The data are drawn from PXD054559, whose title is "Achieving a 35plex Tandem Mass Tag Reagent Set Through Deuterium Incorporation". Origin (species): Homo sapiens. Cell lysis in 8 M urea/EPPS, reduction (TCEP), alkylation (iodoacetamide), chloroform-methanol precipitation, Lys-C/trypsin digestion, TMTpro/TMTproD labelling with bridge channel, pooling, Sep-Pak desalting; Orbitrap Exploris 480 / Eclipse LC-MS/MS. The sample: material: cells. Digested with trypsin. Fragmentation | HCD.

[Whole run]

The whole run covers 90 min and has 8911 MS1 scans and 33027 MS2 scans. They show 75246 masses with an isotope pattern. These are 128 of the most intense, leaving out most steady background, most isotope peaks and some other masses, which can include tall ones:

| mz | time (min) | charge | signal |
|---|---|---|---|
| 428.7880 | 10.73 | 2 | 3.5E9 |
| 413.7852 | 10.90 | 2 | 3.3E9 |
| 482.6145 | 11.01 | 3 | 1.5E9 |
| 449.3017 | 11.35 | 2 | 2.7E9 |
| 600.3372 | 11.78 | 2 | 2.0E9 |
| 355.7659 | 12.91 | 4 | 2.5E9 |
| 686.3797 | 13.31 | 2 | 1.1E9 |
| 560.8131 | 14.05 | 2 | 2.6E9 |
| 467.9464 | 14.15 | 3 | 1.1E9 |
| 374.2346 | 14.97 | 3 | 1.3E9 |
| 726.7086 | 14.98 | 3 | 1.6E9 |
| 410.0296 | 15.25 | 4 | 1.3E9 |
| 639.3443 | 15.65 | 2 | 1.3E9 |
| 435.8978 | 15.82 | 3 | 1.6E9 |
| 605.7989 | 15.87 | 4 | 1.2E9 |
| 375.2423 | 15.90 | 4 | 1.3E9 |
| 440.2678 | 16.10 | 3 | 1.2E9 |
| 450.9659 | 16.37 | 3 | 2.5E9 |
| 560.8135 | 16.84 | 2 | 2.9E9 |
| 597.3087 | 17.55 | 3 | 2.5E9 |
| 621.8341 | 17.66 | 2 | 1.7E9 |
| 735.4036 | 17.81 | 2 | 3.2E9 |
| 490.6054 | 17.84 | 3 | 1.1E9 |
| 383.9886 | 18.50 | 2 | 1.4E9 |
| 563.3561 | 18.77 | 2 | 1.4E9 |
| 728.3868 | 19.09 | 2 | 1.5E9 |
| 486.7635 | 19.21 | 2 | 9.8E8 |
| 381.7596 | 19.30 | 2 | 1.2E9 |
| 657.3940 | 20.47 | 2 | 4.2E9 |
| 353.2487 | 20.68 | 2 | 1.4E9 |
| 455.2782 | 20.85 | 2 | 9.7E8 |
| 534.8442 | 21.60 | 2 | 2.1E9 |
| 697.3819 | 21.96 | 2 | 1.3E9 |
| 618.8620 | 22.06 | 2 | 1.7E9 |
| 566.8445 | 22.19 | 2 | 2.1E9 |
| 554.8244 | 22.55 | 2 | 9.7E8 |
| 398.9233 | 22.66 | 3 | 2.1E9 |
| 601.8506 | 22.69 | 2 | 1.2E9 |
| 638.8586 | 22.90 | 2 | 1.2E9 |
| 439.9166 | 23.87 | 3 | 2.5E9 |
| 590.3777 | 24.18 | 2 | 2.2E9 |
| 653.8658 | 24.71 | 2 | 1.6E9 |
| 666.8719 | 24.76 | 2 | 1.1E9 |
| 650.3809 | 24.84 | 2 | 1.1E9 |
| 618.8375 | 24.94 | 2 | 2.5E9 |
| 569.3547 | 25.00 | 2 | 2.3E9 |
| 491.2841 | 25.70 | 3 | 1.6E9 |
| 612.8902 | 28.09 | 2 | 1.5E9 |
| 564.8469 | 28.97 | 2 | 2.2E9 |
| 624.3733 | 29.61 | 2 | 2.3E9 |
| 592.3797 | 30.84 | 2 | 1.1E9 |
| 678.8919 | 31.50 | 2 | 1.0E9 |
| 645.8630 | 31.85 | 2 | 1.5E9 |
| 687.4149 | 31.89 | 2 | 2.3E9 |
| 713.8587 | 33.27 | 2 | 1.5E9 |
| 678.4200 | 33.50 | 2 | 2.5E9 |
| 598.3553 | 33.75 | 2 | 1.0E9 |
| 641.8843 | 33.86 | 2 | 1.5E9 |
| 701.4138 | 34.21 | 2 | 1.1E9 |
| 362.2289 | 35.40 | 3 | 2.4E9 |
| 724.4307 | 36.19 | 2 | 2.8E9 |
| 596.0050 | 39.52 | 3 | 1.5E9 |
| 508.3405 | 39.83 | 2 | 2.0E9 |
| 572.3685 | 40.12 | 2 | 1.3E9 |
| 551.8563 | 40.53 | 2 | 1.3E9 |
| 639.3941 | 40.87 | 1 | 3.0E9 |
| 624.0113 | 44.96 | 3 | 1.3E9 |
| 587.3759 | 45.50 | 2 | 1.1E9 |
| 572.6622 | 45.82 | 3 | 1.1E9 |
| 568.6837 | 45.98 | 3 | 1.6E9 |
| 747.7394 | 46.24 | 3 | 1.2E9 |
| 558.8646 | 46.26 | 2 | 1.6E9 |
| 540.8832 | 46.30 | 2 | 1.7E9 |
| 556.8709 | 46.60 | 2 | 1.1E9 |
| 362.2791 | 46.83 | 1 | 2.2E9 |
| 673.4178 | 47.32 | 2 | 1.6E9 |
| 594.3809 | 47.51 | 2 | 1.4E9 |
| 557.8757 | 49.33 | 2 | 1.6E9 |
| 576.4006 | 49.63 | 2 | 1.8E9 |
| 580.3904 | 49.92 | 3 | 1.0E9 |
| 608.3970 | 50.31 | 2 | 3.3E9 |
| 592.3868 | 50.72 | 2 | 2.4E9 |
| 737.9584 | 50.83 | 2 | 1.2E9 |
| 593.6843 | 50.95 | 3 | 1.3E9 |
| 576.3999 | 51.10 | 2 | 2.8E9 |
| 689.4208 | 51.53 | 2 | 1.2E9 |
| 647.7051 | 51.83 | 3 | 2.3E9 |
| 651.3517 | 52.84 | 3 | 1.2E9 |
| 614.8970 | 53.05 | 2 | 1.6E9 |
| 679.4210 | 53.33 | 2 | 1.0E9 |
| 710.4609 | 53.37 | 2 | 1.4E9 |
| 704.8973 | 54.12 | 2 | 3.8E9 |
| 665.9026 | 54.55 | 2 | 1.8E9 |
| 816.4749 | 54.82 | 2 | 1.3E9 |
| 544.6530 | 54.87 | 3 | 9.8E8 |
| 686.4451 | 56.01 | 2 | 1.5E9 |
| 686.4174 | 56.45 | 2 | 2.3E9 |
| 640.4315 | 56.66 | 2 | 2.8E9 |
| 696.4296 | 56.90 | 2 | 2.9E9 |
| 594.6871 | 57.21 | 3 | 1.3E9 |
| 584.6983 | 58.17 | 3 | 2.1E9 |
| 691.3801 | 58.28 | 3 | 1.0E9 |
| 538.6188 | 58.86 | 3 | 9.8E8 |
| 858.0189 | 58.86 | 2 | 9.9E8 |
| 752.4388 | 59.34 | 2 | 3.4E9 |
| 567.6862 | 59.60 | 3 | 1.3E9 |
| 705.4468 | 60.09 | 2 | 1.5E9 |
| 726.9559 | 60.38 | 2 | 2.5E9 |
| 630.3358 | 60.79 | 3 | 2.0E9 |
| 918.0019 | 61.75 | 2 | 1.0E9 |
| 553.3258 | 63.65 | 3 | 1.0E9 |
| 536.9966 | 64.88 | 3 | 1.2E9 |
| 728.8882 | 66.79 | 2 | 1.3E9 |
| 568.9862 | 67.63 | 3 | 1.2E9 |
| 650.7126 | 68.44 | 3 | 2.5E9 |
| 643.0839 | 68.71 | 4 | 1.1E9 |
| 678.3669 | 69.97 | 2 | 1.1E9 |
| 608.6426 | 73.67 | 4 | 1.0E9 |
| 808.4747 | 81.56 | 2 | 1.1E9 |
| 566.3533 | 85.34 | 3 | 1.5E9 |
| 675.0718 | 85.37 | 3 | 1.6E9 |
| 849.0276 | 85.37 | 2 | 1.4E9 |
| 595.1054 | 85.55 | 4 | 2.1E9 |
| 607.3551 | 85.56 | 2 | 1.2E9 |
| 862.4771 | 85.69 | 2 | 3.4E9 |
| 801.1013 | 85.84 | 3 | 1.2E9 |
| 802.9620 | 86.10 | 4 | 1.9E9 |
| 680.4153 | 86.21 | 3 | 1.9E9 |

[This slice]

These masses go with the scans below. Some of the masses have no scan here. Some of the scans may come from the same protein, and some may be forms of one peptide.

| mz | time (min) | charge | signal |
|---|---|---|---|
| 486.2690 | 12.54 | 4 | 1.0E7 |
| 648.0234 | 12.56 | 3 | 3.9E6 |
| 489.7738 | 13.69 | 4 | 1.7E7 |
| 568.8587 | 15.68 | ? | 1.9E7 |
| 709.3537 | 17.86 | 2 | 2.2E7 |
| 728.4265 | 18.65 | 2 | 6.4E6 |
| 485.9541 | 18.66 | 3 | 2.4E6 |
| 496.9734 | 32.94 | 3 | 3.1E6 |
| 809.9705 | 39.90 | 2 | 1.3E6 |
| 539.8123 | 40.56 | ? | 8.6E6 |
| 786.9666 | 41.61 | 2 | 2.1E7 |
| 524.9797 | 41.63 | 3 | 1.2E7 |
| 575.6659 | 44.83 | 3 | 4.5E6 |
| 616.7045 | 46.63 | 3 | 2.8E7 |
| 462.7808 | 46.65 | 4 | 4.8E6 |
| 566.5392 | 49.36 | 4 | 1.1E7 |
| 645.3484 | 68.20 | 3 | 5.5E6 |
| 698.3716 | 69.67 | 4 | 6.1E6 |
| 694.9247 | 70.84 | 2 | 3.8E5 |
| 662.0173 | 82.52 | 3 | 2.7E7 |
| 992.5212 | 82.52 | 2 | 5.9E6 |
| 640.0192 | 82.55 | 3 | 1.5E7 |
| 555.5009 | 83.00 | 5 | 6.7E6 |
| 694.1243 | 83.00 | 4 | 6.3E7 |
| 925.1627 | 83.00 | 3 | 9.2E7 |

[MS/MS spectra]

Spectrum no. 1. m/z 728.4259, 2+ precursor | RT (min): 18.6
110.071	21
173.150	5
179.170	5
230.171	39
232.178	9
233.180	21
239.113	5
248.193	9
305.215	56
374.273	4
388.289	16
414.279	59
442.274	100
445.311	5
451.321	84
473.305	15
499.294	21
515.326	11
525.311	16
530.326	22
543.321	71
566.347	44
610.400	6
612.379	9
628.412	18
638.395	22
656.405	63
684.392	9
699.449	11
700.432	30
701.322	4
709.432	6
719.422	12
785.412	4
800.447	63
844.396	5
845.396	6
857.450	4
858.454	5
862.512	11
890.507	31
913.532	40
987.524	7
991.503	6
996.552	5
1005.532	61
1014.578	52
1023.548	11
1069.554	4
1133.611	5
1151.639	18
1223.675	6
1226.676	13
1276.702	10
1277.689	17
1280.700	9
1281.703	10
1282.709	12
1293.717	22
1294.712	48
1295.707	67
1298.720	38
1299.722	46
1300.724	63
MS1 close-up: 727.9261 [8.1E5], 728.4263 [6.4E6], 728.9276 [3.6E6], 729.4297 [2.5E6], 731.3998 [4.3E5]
Peptide candidates:
  [TMTpro]-HTLAYDK[TMTpro] (strong)
From: Pre-mRNA-processing-splicing factor 8 (PRPF8, Q6P2Q9)
Assignments: 442.274 -> b1; 451.321 -> y1; 543.321 -> b2; 800.447 -> y4; 656.405 -> b3; 1005.532 -> b6; 414.279 -> a1; 305.215 -> cleaved tag; 1014.578 -> y6; 566.347 -> y2; 913.532 -> y5; 890.507 -> b5; 638.395 -> b3-18; 110.071 -> immonium H; 628.412 -> a3; 525.311 -> b2-18; 719.422 -> precursor-18^2+; 515.326 -> a2; 862.512 -> a5; 987.524 -> b6-18; 709.432 -> b4-18

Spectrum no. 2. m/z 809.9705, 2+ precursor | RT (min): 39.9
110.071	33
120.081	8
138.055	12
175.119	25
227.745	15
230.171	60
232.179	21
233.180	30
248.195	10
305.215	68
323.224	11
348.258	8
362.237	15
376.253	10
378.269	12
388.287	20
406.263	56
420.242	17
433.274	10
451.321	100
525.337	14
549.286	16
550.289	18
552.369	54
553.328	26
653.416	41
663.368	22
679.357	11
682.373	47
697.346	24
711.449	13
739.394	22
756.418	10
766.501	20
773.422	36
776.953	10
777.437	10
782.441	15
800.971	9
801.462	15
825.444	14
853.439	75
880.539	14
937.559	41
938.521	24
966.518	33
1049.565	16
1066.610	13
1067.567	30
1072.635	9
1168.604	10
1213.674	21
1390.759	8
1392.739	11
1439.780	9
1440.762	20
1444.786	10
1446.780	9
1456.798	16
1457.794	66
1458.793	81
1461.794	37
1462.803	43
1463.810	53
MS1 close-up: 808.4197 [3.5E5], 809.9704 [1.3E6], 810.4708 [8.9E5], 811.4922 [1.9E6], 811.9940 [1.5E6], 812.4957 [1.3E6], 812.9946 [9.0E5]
Peptide candidates:
  [TMTpro]-TFEGNLTTK[TMTpro] (very strong)
From: Pre-mRNA-processing-splicing factor 8 (PRPF8, Q6P2Q9)
Assignments: 451.321 -> y1; 853.439 -> b5; 305.215 -> cleaved tag; 406.263 -> b1; 552.369 -> y2; 682.373 -> b3; 937.559 -> y6; 653.416 -> y3; 966.518 -> b6; 1067.567 -> b7; 553.328 -> b2; 938.521 -> a6; 739.394 -> b4; 1213.674 -> y8; 766.501 -> y4; 1049.565 -> b7-18; 801.462 -> precursor-17^2+; 825.444 -> a5; 525.337 -> a2; 880.539 -> y5; 1066.610 -> y7; 378.269 -> a1; 1168.604 -> b8; 800.971 -> precursor-18^2+; 120.081 -> immonium F

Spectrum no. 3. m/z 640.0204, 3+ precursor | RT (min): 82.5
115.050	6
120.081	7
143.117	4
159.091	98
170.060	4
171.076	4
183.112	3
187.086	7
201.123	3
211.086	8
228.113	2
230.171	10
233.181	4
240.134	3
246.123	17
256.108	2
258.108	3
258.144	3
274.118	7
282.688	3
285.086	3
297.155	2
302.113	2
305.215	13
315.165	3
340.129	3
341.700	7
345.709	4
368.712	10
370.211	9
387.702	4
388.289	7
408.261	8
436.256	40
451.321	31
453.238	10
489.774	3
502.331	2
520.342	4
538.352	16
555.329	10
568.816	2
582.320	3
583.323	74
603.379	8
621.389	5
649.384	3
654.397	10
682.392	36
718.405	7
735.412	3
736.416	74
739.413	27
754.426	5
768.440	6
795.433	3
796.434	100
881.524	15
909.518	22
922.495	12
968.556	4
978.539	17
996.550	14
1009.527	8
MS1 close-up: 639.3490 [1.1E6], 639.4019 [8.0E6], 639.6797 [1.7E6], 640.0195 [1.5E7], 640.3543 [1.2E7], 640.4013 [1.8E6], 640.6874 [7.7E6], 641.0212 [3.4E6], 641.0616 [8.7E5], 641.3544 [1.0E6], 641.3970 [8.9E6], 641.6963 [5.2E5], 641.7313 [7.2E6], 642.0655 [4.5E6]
Peptide candidates:
  [TMTpro]-MFVGGLSWDT[Dehydrated]SK[TMTpro] (moderate)
  [TMTpro]-MFVGGLSWDTS[Dehydrated]K[TMTpro] (very weak)
These differ only in where the modification sits.
From: Isoform 3 of Heterogeneous nuclear ribonucleoprotein A/B (HNRNPAB, Q99729-3) (or a close relative)
Assignments (top candidate): 796.434 -> b5; 159.091 -> immonium W; 583.323 -> b2; 736.416 -> y4; 436.256 -> b1; 682.392 -> b3; 451.321 -> y1; 739.413 -> b4; 909.518 -> b6; 978.539 -> b7-18; 246.123 -> internal SW-28; 538.352 -> y2; 881.524 -> a6; 996.550 -> b7; 305.215 -> cleaved tag; 922.495 -> y5; 368.712 -> y4^2+; 555.329 -> a2; 453.238 -> y5-17^2+; 654.397 -> a3; 603.379 -> y3-18; 408.261 -> a1; 1009.527 -> y6; 120.081 -> immonium F; 718.405 -> y4-18; 274.118 -> internal SW; 115.050 -> internal GG; 768.440 -> a5; 621.389 -> y3; 968.556 -> a7; 520.342 -> y2-18; 171.076 -> internal T[Dehydrated]S; 201.123 -> internal LS; 183.112 -> internal LS-18; 315.165 -> internal GGLS; 240.134 -> internal GLS-18; 258.144 -> internal GLS; 256.108 -> internal SW-18; 302.113 -> internal WD

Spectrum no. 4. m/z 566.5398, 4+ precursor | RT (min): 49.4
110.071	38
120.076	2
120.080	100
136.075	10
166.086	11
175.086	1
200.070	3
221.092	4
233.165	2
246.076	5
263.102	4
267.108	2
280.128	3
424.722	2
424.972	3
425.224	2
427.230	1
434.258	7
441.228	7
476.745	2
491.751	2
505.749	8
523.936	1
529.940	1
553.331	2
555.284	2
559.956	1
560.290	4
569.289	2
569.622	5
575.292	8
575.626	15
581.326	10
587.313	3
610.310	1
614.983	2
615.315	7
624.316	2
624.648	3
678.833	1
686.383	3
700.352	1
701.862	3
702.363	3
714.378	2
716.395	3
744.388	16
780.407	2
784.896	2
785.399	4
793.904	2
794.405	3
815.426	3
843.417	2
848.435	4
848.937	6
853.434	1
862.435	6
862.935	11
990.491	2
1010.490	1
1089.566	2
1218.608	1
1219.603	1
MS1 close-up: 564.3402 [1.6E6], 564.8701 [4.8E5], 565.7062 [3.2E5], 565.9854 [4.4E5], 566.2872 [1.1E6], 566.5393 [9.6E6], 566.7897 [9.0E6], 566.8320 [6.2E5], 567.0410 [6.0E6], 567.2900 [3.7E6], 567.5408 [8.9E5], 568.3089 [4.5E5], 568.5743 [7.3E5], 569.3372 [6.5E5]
Peptide candidates:
  [TMTpro]-EFYHEVHRPSHFLNF (very strong)
From: Pre-mRNA-processing-splicing factor 8 (PRPF8, Q6P2Q9)
Assignments: 120.080 -> immonium F; 110.071 -> immonium H; 744.388 -> b3; 575.626 -> b11^3+ isotope; 166.086 -> y1; 862.935 -> b11^2+ isotope; 581.326 -> b2; 136.075 -> immonium Y; 505.749 -> b5^2+; 575.292 -> b11^3+; 434.258 -> b1; 441.228 -> b4^2+; 862.435 -> b11^2+; 785.399 -> b10-17^2+; 263.102 -> y2-17; 716.395 -> a3; 624.648 -> b12^3+ isotope; 794.405 -> b10^2+ isotope; 702.363 -> b8^2+ isotope; 280.128 -> y2; 701.862 -> b8^2+; 624.316 -> b12^3+; 784.896 -> b10-18^2+; 569.289 -> y9-17^2+; 555.284 -> b6^2+; 843.417 -> y7-18; 267.108 -> internal HE; 793.904 -> b10^2+; 553.331 -> a2; 853.434 -> b11-18^2+; 1010.490 -> b5

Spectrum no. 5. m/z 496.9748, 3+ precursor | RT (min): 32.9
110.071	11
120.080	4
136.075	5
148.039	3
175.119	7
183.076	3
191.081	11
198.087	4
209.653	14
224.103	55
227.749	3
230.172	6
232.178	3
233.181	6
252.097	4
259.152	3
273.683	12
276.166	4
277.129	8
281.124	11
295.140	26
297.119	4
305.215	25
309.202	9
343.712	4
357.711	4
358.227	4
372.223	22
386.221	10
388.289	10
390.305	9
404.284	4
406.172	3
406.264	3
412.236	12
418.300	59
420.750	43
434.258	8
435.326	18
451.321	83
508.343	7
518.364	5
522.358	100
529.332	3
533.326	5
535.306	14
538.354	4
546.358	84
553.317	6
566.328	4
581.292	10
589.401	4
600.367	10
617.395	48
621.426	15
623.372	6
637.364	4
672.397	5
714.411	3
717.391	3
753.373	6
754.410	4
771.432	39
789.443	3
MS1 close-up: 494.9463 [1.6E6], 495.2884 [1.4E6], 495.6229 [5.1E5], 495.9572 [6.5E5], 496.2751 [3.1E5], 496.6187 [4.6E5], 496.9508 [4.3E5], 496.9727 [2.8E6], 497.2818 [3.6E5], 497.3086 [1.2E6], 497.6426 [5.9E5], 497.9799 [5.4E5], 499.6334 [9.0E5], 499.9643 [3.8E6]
Peptide candidates: none found

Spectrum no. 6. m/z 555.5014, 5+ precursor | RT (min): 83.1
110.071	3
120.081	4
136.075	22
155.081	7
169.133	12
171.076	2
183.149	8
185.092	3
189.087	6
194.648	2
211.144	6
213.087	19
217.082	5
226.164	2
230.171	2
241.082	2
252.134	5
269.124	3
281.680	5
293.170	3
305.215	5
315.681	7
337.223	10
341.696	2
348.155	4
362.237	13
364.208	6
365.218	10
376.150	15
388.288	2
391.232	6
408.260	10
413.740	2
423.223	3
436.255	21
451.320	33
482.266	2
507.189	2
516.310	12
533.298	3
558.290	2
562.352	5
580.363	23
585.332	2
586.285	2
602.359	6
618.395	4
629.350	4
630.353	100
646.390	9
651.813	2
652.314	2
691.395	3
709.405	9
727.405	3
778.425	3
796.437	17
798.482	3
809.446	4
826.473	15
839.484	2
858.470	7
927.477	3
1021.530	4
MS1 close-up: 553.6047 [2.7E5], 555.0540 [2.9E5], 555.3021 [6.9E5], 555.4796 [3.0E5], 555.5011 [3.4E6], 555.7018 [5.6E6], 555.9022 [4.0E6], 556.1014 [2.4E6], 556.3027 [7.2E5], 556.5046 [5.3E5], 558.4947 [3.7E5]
Peptide candidates:
  [TMTpro]-GPGNPVPGPLAPLPDYMSEEK[TMTpro] (very strong)
From: Pre-mRNA-processing-splicing factor 8 (PRPF8, Q6P2Q9)
Assignments: 630.353 -> b4; 451.320 -> y1; 580.363 -> y2; 136.075 -> immonium Y; 436.255 -> internal PGPLA; 213.087 -> internal PD; 796.437 -> y4; 826.473 -> b6; 376.150 -> internal PDY; 362.237 -> b1; 516.310 -> b3; 365.218 -> internal PGPL; 709.405 -> y3; 183.149 -> internal PL-28; 155.081 -> internal PG; 602.359 -> a4; 211.144 -> internal PL; 189.087 -> internal SE-28; 562.352 -> y2-18; 217.082 -> internal SE; 281.680 -> y2-18^2+; 252.134 -> internal PGP; 305.215 -> cleaved tag; 809.446 -> b6-17; 798.482 -> a6; 778.425 -> y4-18; 927.477 -> y5; 423.223 -> internal PLPD; 691.395 -> y3-18; 269.124 -> internal PGN; 727.405 -> b5; 185.092 -> internal PD-28; 507.189 -> internal PDYM; 652.314 -> y8^2+ isotope; 586.285 -> internal PLPDY; 651.813 -> y8^2+; 226.164 -> y1^2+

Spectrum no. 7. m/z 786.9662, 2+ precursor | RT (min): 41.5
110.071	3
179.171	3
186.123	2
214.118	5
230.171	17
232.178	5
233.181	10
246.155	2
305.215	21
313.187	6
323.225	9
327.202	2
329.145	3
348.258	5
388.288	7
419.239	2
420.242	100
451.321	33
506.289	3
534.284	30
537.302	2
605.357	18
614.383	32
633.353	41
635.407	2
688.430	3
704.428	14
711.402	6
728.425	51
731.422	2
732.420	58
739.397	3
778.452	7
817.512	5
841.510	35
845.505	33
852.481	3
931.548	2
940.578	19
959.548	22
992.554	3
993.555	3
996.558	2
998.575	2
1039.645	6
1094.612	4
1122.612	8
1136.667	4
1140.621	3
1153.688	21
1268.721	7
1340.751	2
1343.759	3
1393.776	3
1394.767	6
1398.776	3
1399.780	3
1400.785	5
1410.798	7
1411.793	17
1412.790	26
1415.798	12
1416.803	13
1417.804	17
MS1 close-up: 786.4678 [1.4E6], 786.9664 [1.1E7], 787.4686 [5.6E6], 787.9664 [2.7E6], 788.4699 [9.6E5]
Peptide candidates:
  [TMTpro]-N[Deamidated]NVVINYK[TMTpro] (very strong)
From: Pre-mRNA-processing-splicing factor 8 (PRPF8, Q6P2Q9)
Assignments: 420.242 -> b1; 732.420 -> b4; 728.425 -> y3; 633.353 -> b3; 841.510 -> y4; 451.321 -> y1; 845.505 -> b5; 614.383 -> y2; 534.284 -> b2; 959.548 -> b6; 1153.688 -> y7; 305.215 -> cleaved tag; 940.578 -> y5; 605.357 -> a3; 704.428 -> a4; 1122.612 -> b7; 778.452 -> precursor-17^2+; 313.187 -> internal NVV; 1039.645 -> y6; 711.402 -> y3-17; 817.512 -> a5; 214.118 -> internal NV; 1136.667 -> y7-17; 1094.612 -> a7; 506.289 -> a2; 931.548 -> a6; 327.202 -> internal VIN; 186.123 -> internal NV-28

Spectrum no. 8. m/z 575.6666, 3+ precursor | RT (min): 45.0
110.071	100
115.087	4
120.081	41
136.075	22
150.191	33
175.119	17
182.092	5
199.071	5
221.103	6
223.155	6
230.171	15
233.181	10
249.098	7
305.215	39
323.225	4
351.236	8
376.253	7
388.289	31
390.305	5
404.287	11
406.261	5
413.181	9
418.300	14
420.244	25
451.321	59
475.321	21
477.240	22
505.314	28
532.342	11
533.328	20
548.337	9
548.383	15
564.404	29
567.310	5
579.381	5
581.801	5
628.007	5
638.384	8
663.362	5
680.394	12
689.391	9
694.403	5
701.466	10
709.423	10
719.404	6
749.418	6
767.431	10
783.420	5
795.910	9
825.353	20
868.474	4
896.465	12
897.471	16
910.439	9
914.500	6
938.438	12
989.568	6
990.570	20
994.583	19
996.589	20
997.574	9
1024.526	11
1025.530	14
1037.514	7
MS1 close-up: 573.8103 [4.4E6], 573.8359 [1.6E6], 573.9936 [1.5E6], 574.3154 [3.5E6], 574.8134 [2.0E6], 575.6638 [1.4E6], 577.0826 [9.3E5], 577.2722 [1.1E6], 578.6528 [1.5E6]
Peptide candidates:
  [TMTpro]-DIFSEQHLK[TMTpro] (very strong)
From: 52 kDa repressor of the inhibitor of the protein kinase (THAP12, O43422)
Assignments: 110.071 -> immonium H; 451.321 -> y1; 120.081 -> immonium F; 305.215 -> cleaved tag; 564.404 -> y2; 420.244 -> b1; 533.328 -> b2; 1025.530 -> b6 isotope; 680.394 -> b3; 896.465 -> b5; 1024.526 -> b6; 701.466 -> y3; 767.431 -> b4; 351.236 -> y3^2+; 749.418 -> b4-18; 868.474 -> a5

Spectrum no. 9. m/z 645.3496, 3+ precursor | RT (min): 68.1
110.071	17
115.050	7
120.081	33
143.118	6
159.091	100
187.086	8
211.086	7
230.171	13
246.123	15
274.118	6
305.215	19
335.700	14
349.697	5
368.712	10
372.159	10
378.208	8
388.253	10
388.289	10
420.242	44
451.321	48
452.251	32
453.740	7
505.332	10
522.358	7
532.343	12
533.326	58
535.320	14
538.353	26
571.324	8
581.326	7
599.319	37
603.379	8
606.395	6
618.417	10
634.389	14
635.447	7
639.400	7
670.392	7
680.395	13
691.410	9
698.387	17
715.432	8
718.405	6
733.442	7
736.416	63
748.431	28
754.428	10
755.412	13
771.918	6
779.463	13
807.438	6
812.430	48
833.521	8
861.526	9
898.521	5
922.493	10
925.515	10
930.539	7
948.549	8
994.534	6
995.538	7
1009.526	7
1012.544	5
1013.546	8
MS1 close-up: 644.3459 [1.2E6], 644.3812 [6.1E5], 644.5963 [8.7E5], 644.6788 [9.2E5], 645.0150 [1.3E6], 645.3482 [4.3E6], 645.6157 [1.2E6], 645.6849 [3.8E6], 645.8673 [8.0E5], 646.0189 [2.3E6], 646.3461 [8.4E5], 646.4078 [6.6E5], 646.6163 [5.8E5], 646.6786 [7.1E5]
Peptide candidates:
  [TMTpro]-M[Oxidation]FVGGLSWD[Dehydrated]TSK[TMTpro] (weak)
  [TMTpro]-M[Oxidation]FVGGLSWDT[Dehydrated]SK[TMTpro] (very weak)
These differ only in where the modification sits.
From: Isoform 3 of Heterogeneous nuclear ribonucleoprotein A/B (HNRNPAB, Q99729-3) (or a close relative)
Assignments (top candidate): 159.091 -> immonium W; 736.416 -> y4; 451.321 -> y1; 812.430 -> b5; 599.319 -> b2; 120.081 -> immonium F; 452.251 -> b1; 748.431 -> b5-64; 538.353 -> y2; 305.215 -> cleaved tag; 698.387 -> b3; 246.123 -> internal SW-28; 535.320 -> b2-64; 634.389 -> b3-64; 755.412 -> b4; 368.712 -> y4^2+; 922.493 -> y5; 925.515 -> b6; 691.410 -> b4-64; 948.549 -> b7-64; 571.324 -> a2; 995.538 -> b7-18 isotope; 639.400 -> y3; 670.392 -> a3; 115.050 -> internal GG; 1009.526 -> y6; 274.118 -> internal SW; 994.534 -> b7-18; 718.405 -> y4-18; 1012.544 -> b7

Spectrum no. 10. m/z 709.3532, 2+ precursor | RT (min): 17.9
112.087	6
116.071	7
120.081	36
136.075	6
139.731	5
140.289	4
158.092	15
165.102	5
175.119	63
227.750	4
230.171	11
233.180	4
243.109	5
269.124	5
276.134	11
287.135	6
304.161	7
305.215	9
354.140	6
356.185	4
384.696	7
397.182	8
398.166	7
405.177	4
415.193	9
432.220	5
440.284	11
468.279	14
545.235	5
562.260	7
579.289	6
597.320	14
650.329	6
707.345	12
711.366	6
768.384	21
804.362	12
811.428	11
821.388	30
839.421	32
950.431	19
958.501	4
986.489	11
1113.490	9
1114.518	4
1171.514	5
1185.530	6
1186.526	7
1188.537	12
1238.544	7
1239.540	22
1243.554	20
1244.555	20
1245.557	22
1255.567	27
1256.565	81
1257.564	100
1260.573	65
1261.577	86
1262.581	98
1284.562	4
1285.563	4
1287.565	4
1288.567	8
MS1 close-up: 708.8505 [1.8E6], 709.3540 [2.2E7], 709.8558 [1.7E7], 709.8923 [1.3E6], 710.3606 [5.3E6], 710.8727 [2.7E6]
Peptide candidates:
  [TMTpro]-YENGAFQER (very strong)
From: Thymidylate kinase (DTYMK, P23919)
Assignments: 175.119 -> y1; 120.081 -> immonium F; 839.421 -> b5; 821.388 -> y7; 768.384 -> b4; 950.431 -> y8; 158.092 -> y1-17; 468.279 -> b1; 597.320 -> b2; 707.345 -> y6; 804.362 -> y7-17; 986.489 -> b6; 276.134 -> internal GAF; 811.428 -> a5; 440.284 -> a1; 305.215 -> cleaved tag; 415.193 -> y3-17; 562.260 -> y4-17; 304.161 -> y2; 112.087 -> immonium R-17; 287.135 -> y2-17; 650.329 -> y5; 136.075 -> immonium Y; 579.289 -> y4; 711.366 -> b3; 243.109 -> internal NGA; 432.220 -> y3; 405.177 -> internal FQE; 958.501 -> a6

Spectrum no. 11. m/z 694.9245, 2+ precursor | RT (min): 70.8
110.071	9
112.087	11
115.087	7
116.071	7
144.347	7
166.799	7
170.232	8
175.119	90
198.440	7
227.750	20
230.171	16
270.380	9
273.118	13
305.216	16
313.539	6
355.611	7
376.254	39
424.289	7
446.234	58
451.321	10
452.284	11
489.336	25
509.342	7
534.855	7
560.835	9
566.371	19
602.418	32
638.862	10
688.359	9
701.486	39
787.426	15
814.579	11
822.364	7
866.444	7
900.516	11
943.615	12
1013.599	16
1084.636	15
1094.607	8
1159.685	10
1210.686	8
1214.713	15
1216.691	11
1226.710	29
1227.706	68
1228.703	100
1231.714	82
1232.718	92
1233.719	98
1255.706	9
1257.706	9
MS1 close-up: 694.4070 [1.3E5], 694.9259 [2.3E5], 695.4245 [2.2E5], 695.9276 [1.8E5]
Peptide candidates:
  [TMTpro]-ALIVLEGVDR (very strong)
From: Thymidylate kinase (DTYMK, P23919)
Assignments: 175.119 -> y1; 446.234 -> y4; 701.486 -> b4; 376.254 -> b1; 602.418 -> b3; 489.336 -> b2; 1013.599 -> y9; 305.216 -> cleaved tag; 787.426 -> y7; 273.118 -> y2-17; 943.615 -> b6; 900.516 -> y8; 814.579 -> b5; 112.087 -> immonium R-17; 688.359 -> y6

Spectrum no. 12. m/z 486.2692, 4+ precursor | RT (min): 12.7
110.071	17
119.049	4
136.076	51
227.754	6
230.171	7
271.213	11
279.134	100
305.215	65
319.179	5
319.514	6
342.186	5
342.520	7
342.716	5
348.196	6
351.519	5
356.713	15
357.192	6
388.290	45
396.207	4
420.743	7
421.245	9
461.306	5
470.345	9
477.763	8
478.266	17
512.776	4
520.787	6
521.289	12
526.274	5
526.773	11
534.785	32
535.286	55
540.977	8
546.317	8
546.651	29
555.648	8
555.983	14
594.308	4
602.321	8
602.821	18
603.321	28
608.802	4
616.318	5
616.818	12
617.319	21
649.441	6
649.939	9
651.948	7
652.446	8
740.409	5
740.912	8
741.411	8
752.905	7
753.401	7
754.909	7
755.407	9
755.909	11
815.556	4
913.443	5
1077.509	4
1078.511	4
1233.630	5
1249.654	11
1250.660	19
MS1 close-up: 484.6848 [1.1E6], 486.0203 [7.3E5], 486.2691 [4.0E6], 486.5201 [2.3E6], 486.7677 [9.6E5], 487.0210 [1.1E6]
Peptide candidates:
  [TMTpro]-RGGHQNNYK[TMTpro]PY (very strong)
From: Isoform 3 of Heterogeneous nuclear ribonucleoprotein A/B (HNRNPAB, Q99729-3) (or a close relative)
Assignments: 279.134 -> y2; 305.215 -> cleaved tag; 136.076 -> immonium Y; 534.785 -> b7^2+; 110.071 -> immonium H; 356.713 -> b4^2+; 477.763 -> b6^2+; 420.743 -> b5^2+; 348.196 -> b4-17^2+; 526.274 -> b7-17^2+; 616.318 -> b8^2+

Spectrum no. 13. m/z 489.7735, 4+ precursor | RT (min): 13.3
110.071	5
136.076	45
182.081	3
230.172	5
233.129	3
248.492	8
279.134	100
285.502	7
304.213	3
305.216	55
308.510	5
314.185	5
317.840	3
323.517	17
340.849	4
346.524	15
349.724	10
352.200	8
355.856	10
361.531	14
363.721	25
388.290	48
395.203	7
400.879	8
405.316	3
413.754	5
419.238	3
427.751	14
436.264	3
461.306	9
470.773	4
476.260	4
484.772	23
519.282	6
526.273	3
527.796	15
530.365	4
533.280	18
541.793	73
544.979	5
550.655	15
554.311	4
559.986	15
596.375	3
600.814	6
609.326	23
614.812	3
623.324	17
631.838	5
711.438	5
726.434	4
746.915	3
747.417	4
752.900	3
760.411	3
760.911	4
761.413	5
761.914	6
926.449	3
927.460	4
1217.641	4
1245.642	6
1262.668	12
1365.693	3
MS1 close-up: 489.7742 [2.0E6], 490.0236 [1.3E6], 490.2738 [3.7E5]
Relative to scan 12, this peptide measures about 14.02 Da heavier. Recurring here: scan 12's y2. Moved by the same mass, divided by the ion's charge: that scan's b4^2+ to 363.721, b5^2+ to 427.751, b6^2+ to 484.772, b7^2+ to 541.793, b8^2+ to 623.324.
Peptide candidates:
  [TMTpro]-R[Methyl]GGHQNNYK[TMTpro]PY (strong)
From: Isoform 3 of Heterogeneous nuclear ribonucleoprotein A/B (HNRNPAB, Q99729-3) (or a close relative)
Assignments: 279.134 -> y2; 541.793 -> b7^2+; 305.216 -> cleaved tag; 136.076 -> immonium Y; 363.721 -> b4^2+; 484.772 -> b6^2+; 533.280 -> b7-17^2+; 323.517 -> b6^3+; 623.324 -> b8^2+; 559.986 -> b9^3+; 361.531 -> b7^3+; 427.751 -> b5^2+; 285.502 -> b5^3+; 1245.642 -> b8; 110.071 -> immonium H; 711.438 -> y3; 726.434 -> b4; 530.365 -> internal K[TMTpro]P; 1217.641 -> a8; 476.260 -> b6-17^2+; 182.081 -> y1; 419.238 -> b5-17^2+; 596.375 -> internal YK[TMTpro]; 614.812 -> b8-17^2+

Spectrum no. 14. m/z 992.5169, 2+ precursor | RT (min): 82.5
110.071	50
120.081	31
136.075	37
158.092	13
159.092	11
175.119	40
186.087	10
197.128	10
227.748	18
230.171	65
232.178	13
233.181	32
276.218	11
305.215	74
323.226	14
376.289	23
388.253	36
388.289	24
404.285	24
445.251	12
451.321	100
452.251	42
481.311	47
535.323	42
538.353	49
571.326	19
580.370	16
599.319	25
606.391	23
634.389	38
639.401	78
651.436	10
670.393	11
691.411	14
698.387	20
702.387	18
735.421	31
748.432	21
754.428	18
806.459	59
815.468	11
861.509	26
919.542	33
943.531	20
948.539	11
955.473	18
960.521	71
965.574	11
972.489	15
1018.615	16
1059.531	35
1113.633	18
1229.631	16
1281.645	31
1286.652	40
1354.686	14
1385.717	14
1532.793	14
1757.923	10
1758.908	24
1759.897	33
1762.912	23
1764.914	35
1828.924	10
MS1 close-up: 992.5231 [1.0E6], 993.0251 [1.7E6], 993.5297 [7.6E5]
Peptide candidates:
  [TMTpro]-M[Oxidation]FVGGLSW[Dioxidation]DTSK[TMTpro] (strong)
From: Isoform 3 of Heterogeneous nuclear ribonucleoprotein A/B (HNRNPAB, Q99729-3) (or a close relative)
Assignments: 451.321 -> y1; 639.401 -> y3; 305.215 -> cleaved tag; 960.521 -> precursor-64^2+; 538.353 -> y2; 535.323 -> b2-64; 452.251 -> b1; 1286.652 -> y9; 634.389 -> b3-64; 1059.531 -> y6; 1281.645 -> b9-64; 120.081 -> immonium F; 599.319 -> b2; 748.432 -> b5-64; 698.387 -> b3; 571.326 -> a2; 955.473 -> y5-17; 754.428 -> y4; 1229.631 -> y8; 972.489 -> y5; 1385.717 -> y10; 1532.793 -> y11; 691.411 -> b4-64; 159.092 -> immonium W; 670.393 -> a3

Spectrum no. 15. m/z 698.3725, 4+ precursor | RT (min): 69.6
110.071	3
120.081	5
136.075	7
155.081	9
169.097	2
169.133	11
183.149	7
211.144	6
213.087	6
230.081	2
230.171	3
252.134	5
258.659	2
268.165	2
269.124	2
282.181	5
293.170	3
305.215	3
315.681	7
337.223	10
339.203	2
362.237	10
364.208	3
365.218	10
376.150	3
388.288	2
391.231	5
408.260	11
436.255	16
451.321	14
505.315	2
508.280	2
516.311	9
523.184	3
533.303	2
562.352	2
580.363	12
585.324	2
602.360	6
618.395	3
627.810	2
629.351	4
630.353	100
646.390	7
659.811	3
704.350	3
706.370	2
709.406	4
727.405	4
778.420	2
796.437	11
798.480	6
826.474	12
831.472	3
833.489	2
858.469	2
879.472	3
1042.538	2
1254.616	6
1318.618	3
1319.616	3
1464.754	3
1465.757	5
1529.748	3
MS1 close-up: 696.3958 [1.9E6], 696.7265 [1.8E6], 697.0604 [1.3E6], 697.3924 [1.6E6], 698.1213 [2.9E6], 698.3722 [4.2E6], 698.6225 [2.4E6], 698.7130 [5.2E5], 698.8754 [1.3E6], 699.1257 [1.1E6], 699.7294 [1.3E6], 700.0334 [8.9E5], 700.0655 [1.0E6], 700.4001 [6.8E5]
Peptide candidates:
  [TMTpro]-GPGNPVPGPLAPLPDYM[Oxidation]SEEK[TMTpro] with an M+1 precursor (very strong)
From: Pre-mRNA-processing-splicing factor 8 (PRPF8, Q6P2Q9)
Assignments: 630.353 -> b4; 436.255 -> internal PGPLA; 451.321 -> y1; 826.474 -> b6; 580.363 -> y2; 796.437 -> y4; 362.237 -> b1; 365.218 -> internal PGPL; 516.311 -> b3; 155.081 -> internal PG; 136.075 -> immonium Y; 183.149 -> internal PL-28; 602.360 -> a4; 1254.616 -> y8-64; 798.480 -> a6; 213.087 -> internal PD; 211.144 -> internal PL; 252.134 -> internal PGP; 282.181 -> internal PLA; 1465.757 -> y10-64 isotope; 709.406 -> y3; 727.405 -> b5; 1319.616 -> y8 isotope; 659.811 -> y8^2+; 376.150 -> internal PDY; 1464.754 -> y10-64; 1318.618 -> y8; 305.215 -> cleaved tag; 523.184 -> internal PDYM[Oxidation]; 879.472 -> y5-64; 269.124 -> internal PGN; 339.203 -> internal GPLA; 627.810 -> y8-64^2+; 1042.538 -> y6-64; 169.097 -> internal AP; 562.352 -> y2-18; 268.165 -> internal GPL; 778.420 -> y4-18

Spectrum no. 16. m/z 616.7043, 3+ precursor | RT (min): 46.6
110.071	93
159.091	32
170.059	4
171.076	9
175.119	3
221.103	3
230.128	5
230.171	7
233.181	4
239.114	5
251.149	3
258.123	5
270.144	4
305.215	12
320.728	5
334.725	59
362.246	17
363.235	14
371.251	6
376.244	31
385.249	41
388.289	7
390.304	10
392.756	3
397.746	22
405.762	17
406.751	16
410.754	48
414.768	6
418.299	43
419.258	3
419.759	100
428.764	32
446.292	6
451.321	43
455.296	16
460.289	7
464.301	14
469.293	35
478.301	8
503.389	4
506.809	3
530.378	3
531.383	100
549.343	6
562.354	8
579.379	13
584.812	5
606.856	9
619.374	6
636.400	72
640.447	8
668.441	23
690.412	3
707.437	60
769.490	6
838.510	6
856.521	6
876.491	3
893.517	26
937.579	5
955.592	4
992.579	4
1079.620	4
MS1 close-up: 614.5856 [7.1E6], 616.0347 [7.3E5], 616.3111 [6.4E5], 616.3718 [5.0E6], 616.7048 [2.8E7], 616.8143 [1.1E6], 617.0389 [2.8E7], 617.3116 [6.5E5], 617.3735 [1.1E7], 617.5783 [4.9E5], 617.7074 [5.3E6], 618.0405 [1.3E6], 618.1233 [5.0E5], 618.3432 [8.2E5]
Peptide candidates:
  [TMTpro]-IIHTSVWAGQK[TMTpro] (very strong)
From: Pre-mRNA-processing-splicing factor 8 (PRPF8, Q6P2Q9)
Assignments: 531.383 -> b2; 419.759 -> b5-18^2+; 110.071 -> immonium H; 636.400 -> y3; 707.437 -> y4; 334.725 -> b3^2+; 418.299 -> b1; 451.321 -> y1; 385.249 -> b4^2+; 469.293 -> b6-18^2+; 159.091 -> immonium W; 428.764 -> b5^2+; 376.244 -> b4-18^2+; 893.517 -> y5; 668.441 -> b3; 579.379 -> y2; 305.215 -> cleaved tag; 390.304 -> a1; 606.856 -> b8^2+; 640.447 -> a3; 478.301 -> b6^2+; 562.354 -> y2-17; 856.521 -> b5; 838.510 -> b5-18; 619.374 -> y3-17; 769.490 -> b4; 230.128 -> internal WA-28; 937.579 -> b6-18; 258.123 -> internal WA; 239.114 -> internal HT; 955.592 -> b6; 1079.620 -> y7; 503.389 -> a2; 992.579 -> y6; 690.412 -> y4-17; 876.491 -> y5-17; 221.103 -> internal HT-18; 251.149 -> internal IH

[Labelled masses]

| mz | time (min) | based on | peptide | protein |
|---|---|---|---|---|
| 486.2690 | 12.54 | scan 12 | [TMTpro]-RGGHQNNYK[TMTpro]PY | HNRNPAB (or a close relative) |
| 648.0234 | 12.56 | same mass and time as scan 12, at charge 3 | [TMTpro]-RGGHQNNYK[TMTpro]PY | HNRNPAB (or a close relative) |
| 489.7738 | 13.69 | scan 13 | [TMTpro]-R[Methyl]GGHQNNYK[TMTpro]PY | HNRNPAB (or a close relative) |
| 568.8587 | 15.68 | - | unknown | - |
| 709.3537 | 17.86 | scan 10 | [TMTpro]-YENGAFQER | DTYMK |
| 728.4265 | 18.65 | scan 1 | [TMTpro]-HTLAYDK[TMTpro] | PRPF8 |
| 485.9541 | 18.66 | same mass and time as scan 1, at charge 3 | [TMTpro]-HTLAYDK[TMTpro] | PRPF8 |
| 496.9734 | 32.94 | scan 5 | unknown | - |
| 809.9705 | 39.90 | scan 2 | [TMTpro]-TFEGNLTTK[TMTpro] | PRPF8 |
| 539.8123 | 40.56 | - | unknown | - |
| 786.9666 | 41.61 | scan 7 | [TMTpro]-N[Deamidated]NVVINYK[TMTpro] | PRPF8 |
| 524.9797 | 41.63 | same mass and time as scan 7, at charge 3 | [TMTpro]-N[Deamidated]NVVINYK[TMTpro] | PRPF8 |
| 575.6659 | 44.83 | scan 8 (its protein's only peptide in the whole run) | [TMTpro]-DIFSEQHLK[TMTpro] | THAP12 (rests on one peptide) |
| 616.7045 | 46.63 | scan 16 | [TMTpro]-IIHTSVWAGQK[TMTpro] | PRPF8 |
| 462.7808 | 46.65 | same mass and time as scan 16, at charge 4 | [TMTpro]-IIHTSVWAGQK[TMTpro] | PRPF8 |
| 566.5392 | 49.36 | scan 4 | [TMTpro]-EFYHEVHRPSHFLNF | PRPF8 |
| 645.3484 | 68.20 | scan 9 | [TMTpro]-M[Oxidation]FVGGLSWD[Dehydrated]TSK[TMTpro] (site uncertain) | HNRNPAB (or a close relative) |
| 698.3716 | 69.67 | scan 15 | [TMTpro]-GPGNPVPGPLAPLPDYM[Oxidation]SEEK[TMTpro] with an M+1 precursor | PRPF8 |
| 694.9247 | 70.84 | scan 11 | [TMTpro]-ALIVLEGVDR | DTYMK |
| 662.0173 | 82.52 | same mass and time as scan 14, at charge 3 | [TMTpro]-M[Oxidation]FVGGLSW[Dioxidation]DTSK[TMTpro] | HNRNPAB (or a close relative) |
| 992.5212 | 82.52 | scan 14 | [TMTpro]-M[Oxidation]FVGGLSW[Dioxidation]DTSK[TMTpro] | HNRNPAB (or a close relative) |
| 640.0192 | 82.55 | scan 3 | [TMTpro]-MFVGGLSWDT[Dehydrated]SK[TMTpro] (site uncertain) | HNRNPAB (or a close relative) |
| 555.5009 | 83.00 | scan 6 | [TMTpro]-GPGNPVPGPLAPLPDYMSEEK[TMTpro] | PRPF8 |
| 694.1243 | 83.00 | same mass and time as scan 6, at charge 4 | [TMTpro]-GPGNPVPGPLAPLPDYMSEEK[TMTpro] | PRPF8 |
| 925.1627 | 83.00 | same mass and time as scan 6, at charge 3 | [TMTpro]-GPGNPVPGPLAPLPDYMSEEK[TMTpro] | PRPF8 |

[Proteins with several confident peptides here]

- Scans 1, 2, 4, 6, 7, 15 and 16: 6 peptides of Pre-mRNA-processing-splicing factor 8 (PRPF8, Q6P2Q9). These scans cover residues 9-29, 1013-1020, 1428-1434, 1793-1801, 1821-1831 and 2303-2317 of its 2335 residues.
- Scans 3, 9, 12, 13 and 14: 2 peptides of Isoform 3 of Heterogeneous nuclear ribonucleoprotein A/B (HNRNPAB, Q99729-3). These scans cover residues 72-83 and 275-285 of its 285 residues. Each could also come from a close relative.
- Scans 10 and 11: 2 peptides of Thymidylate kinase (DTYMK, P23919). These scans cover residues 7-16 and 151-159 of its 212 residues.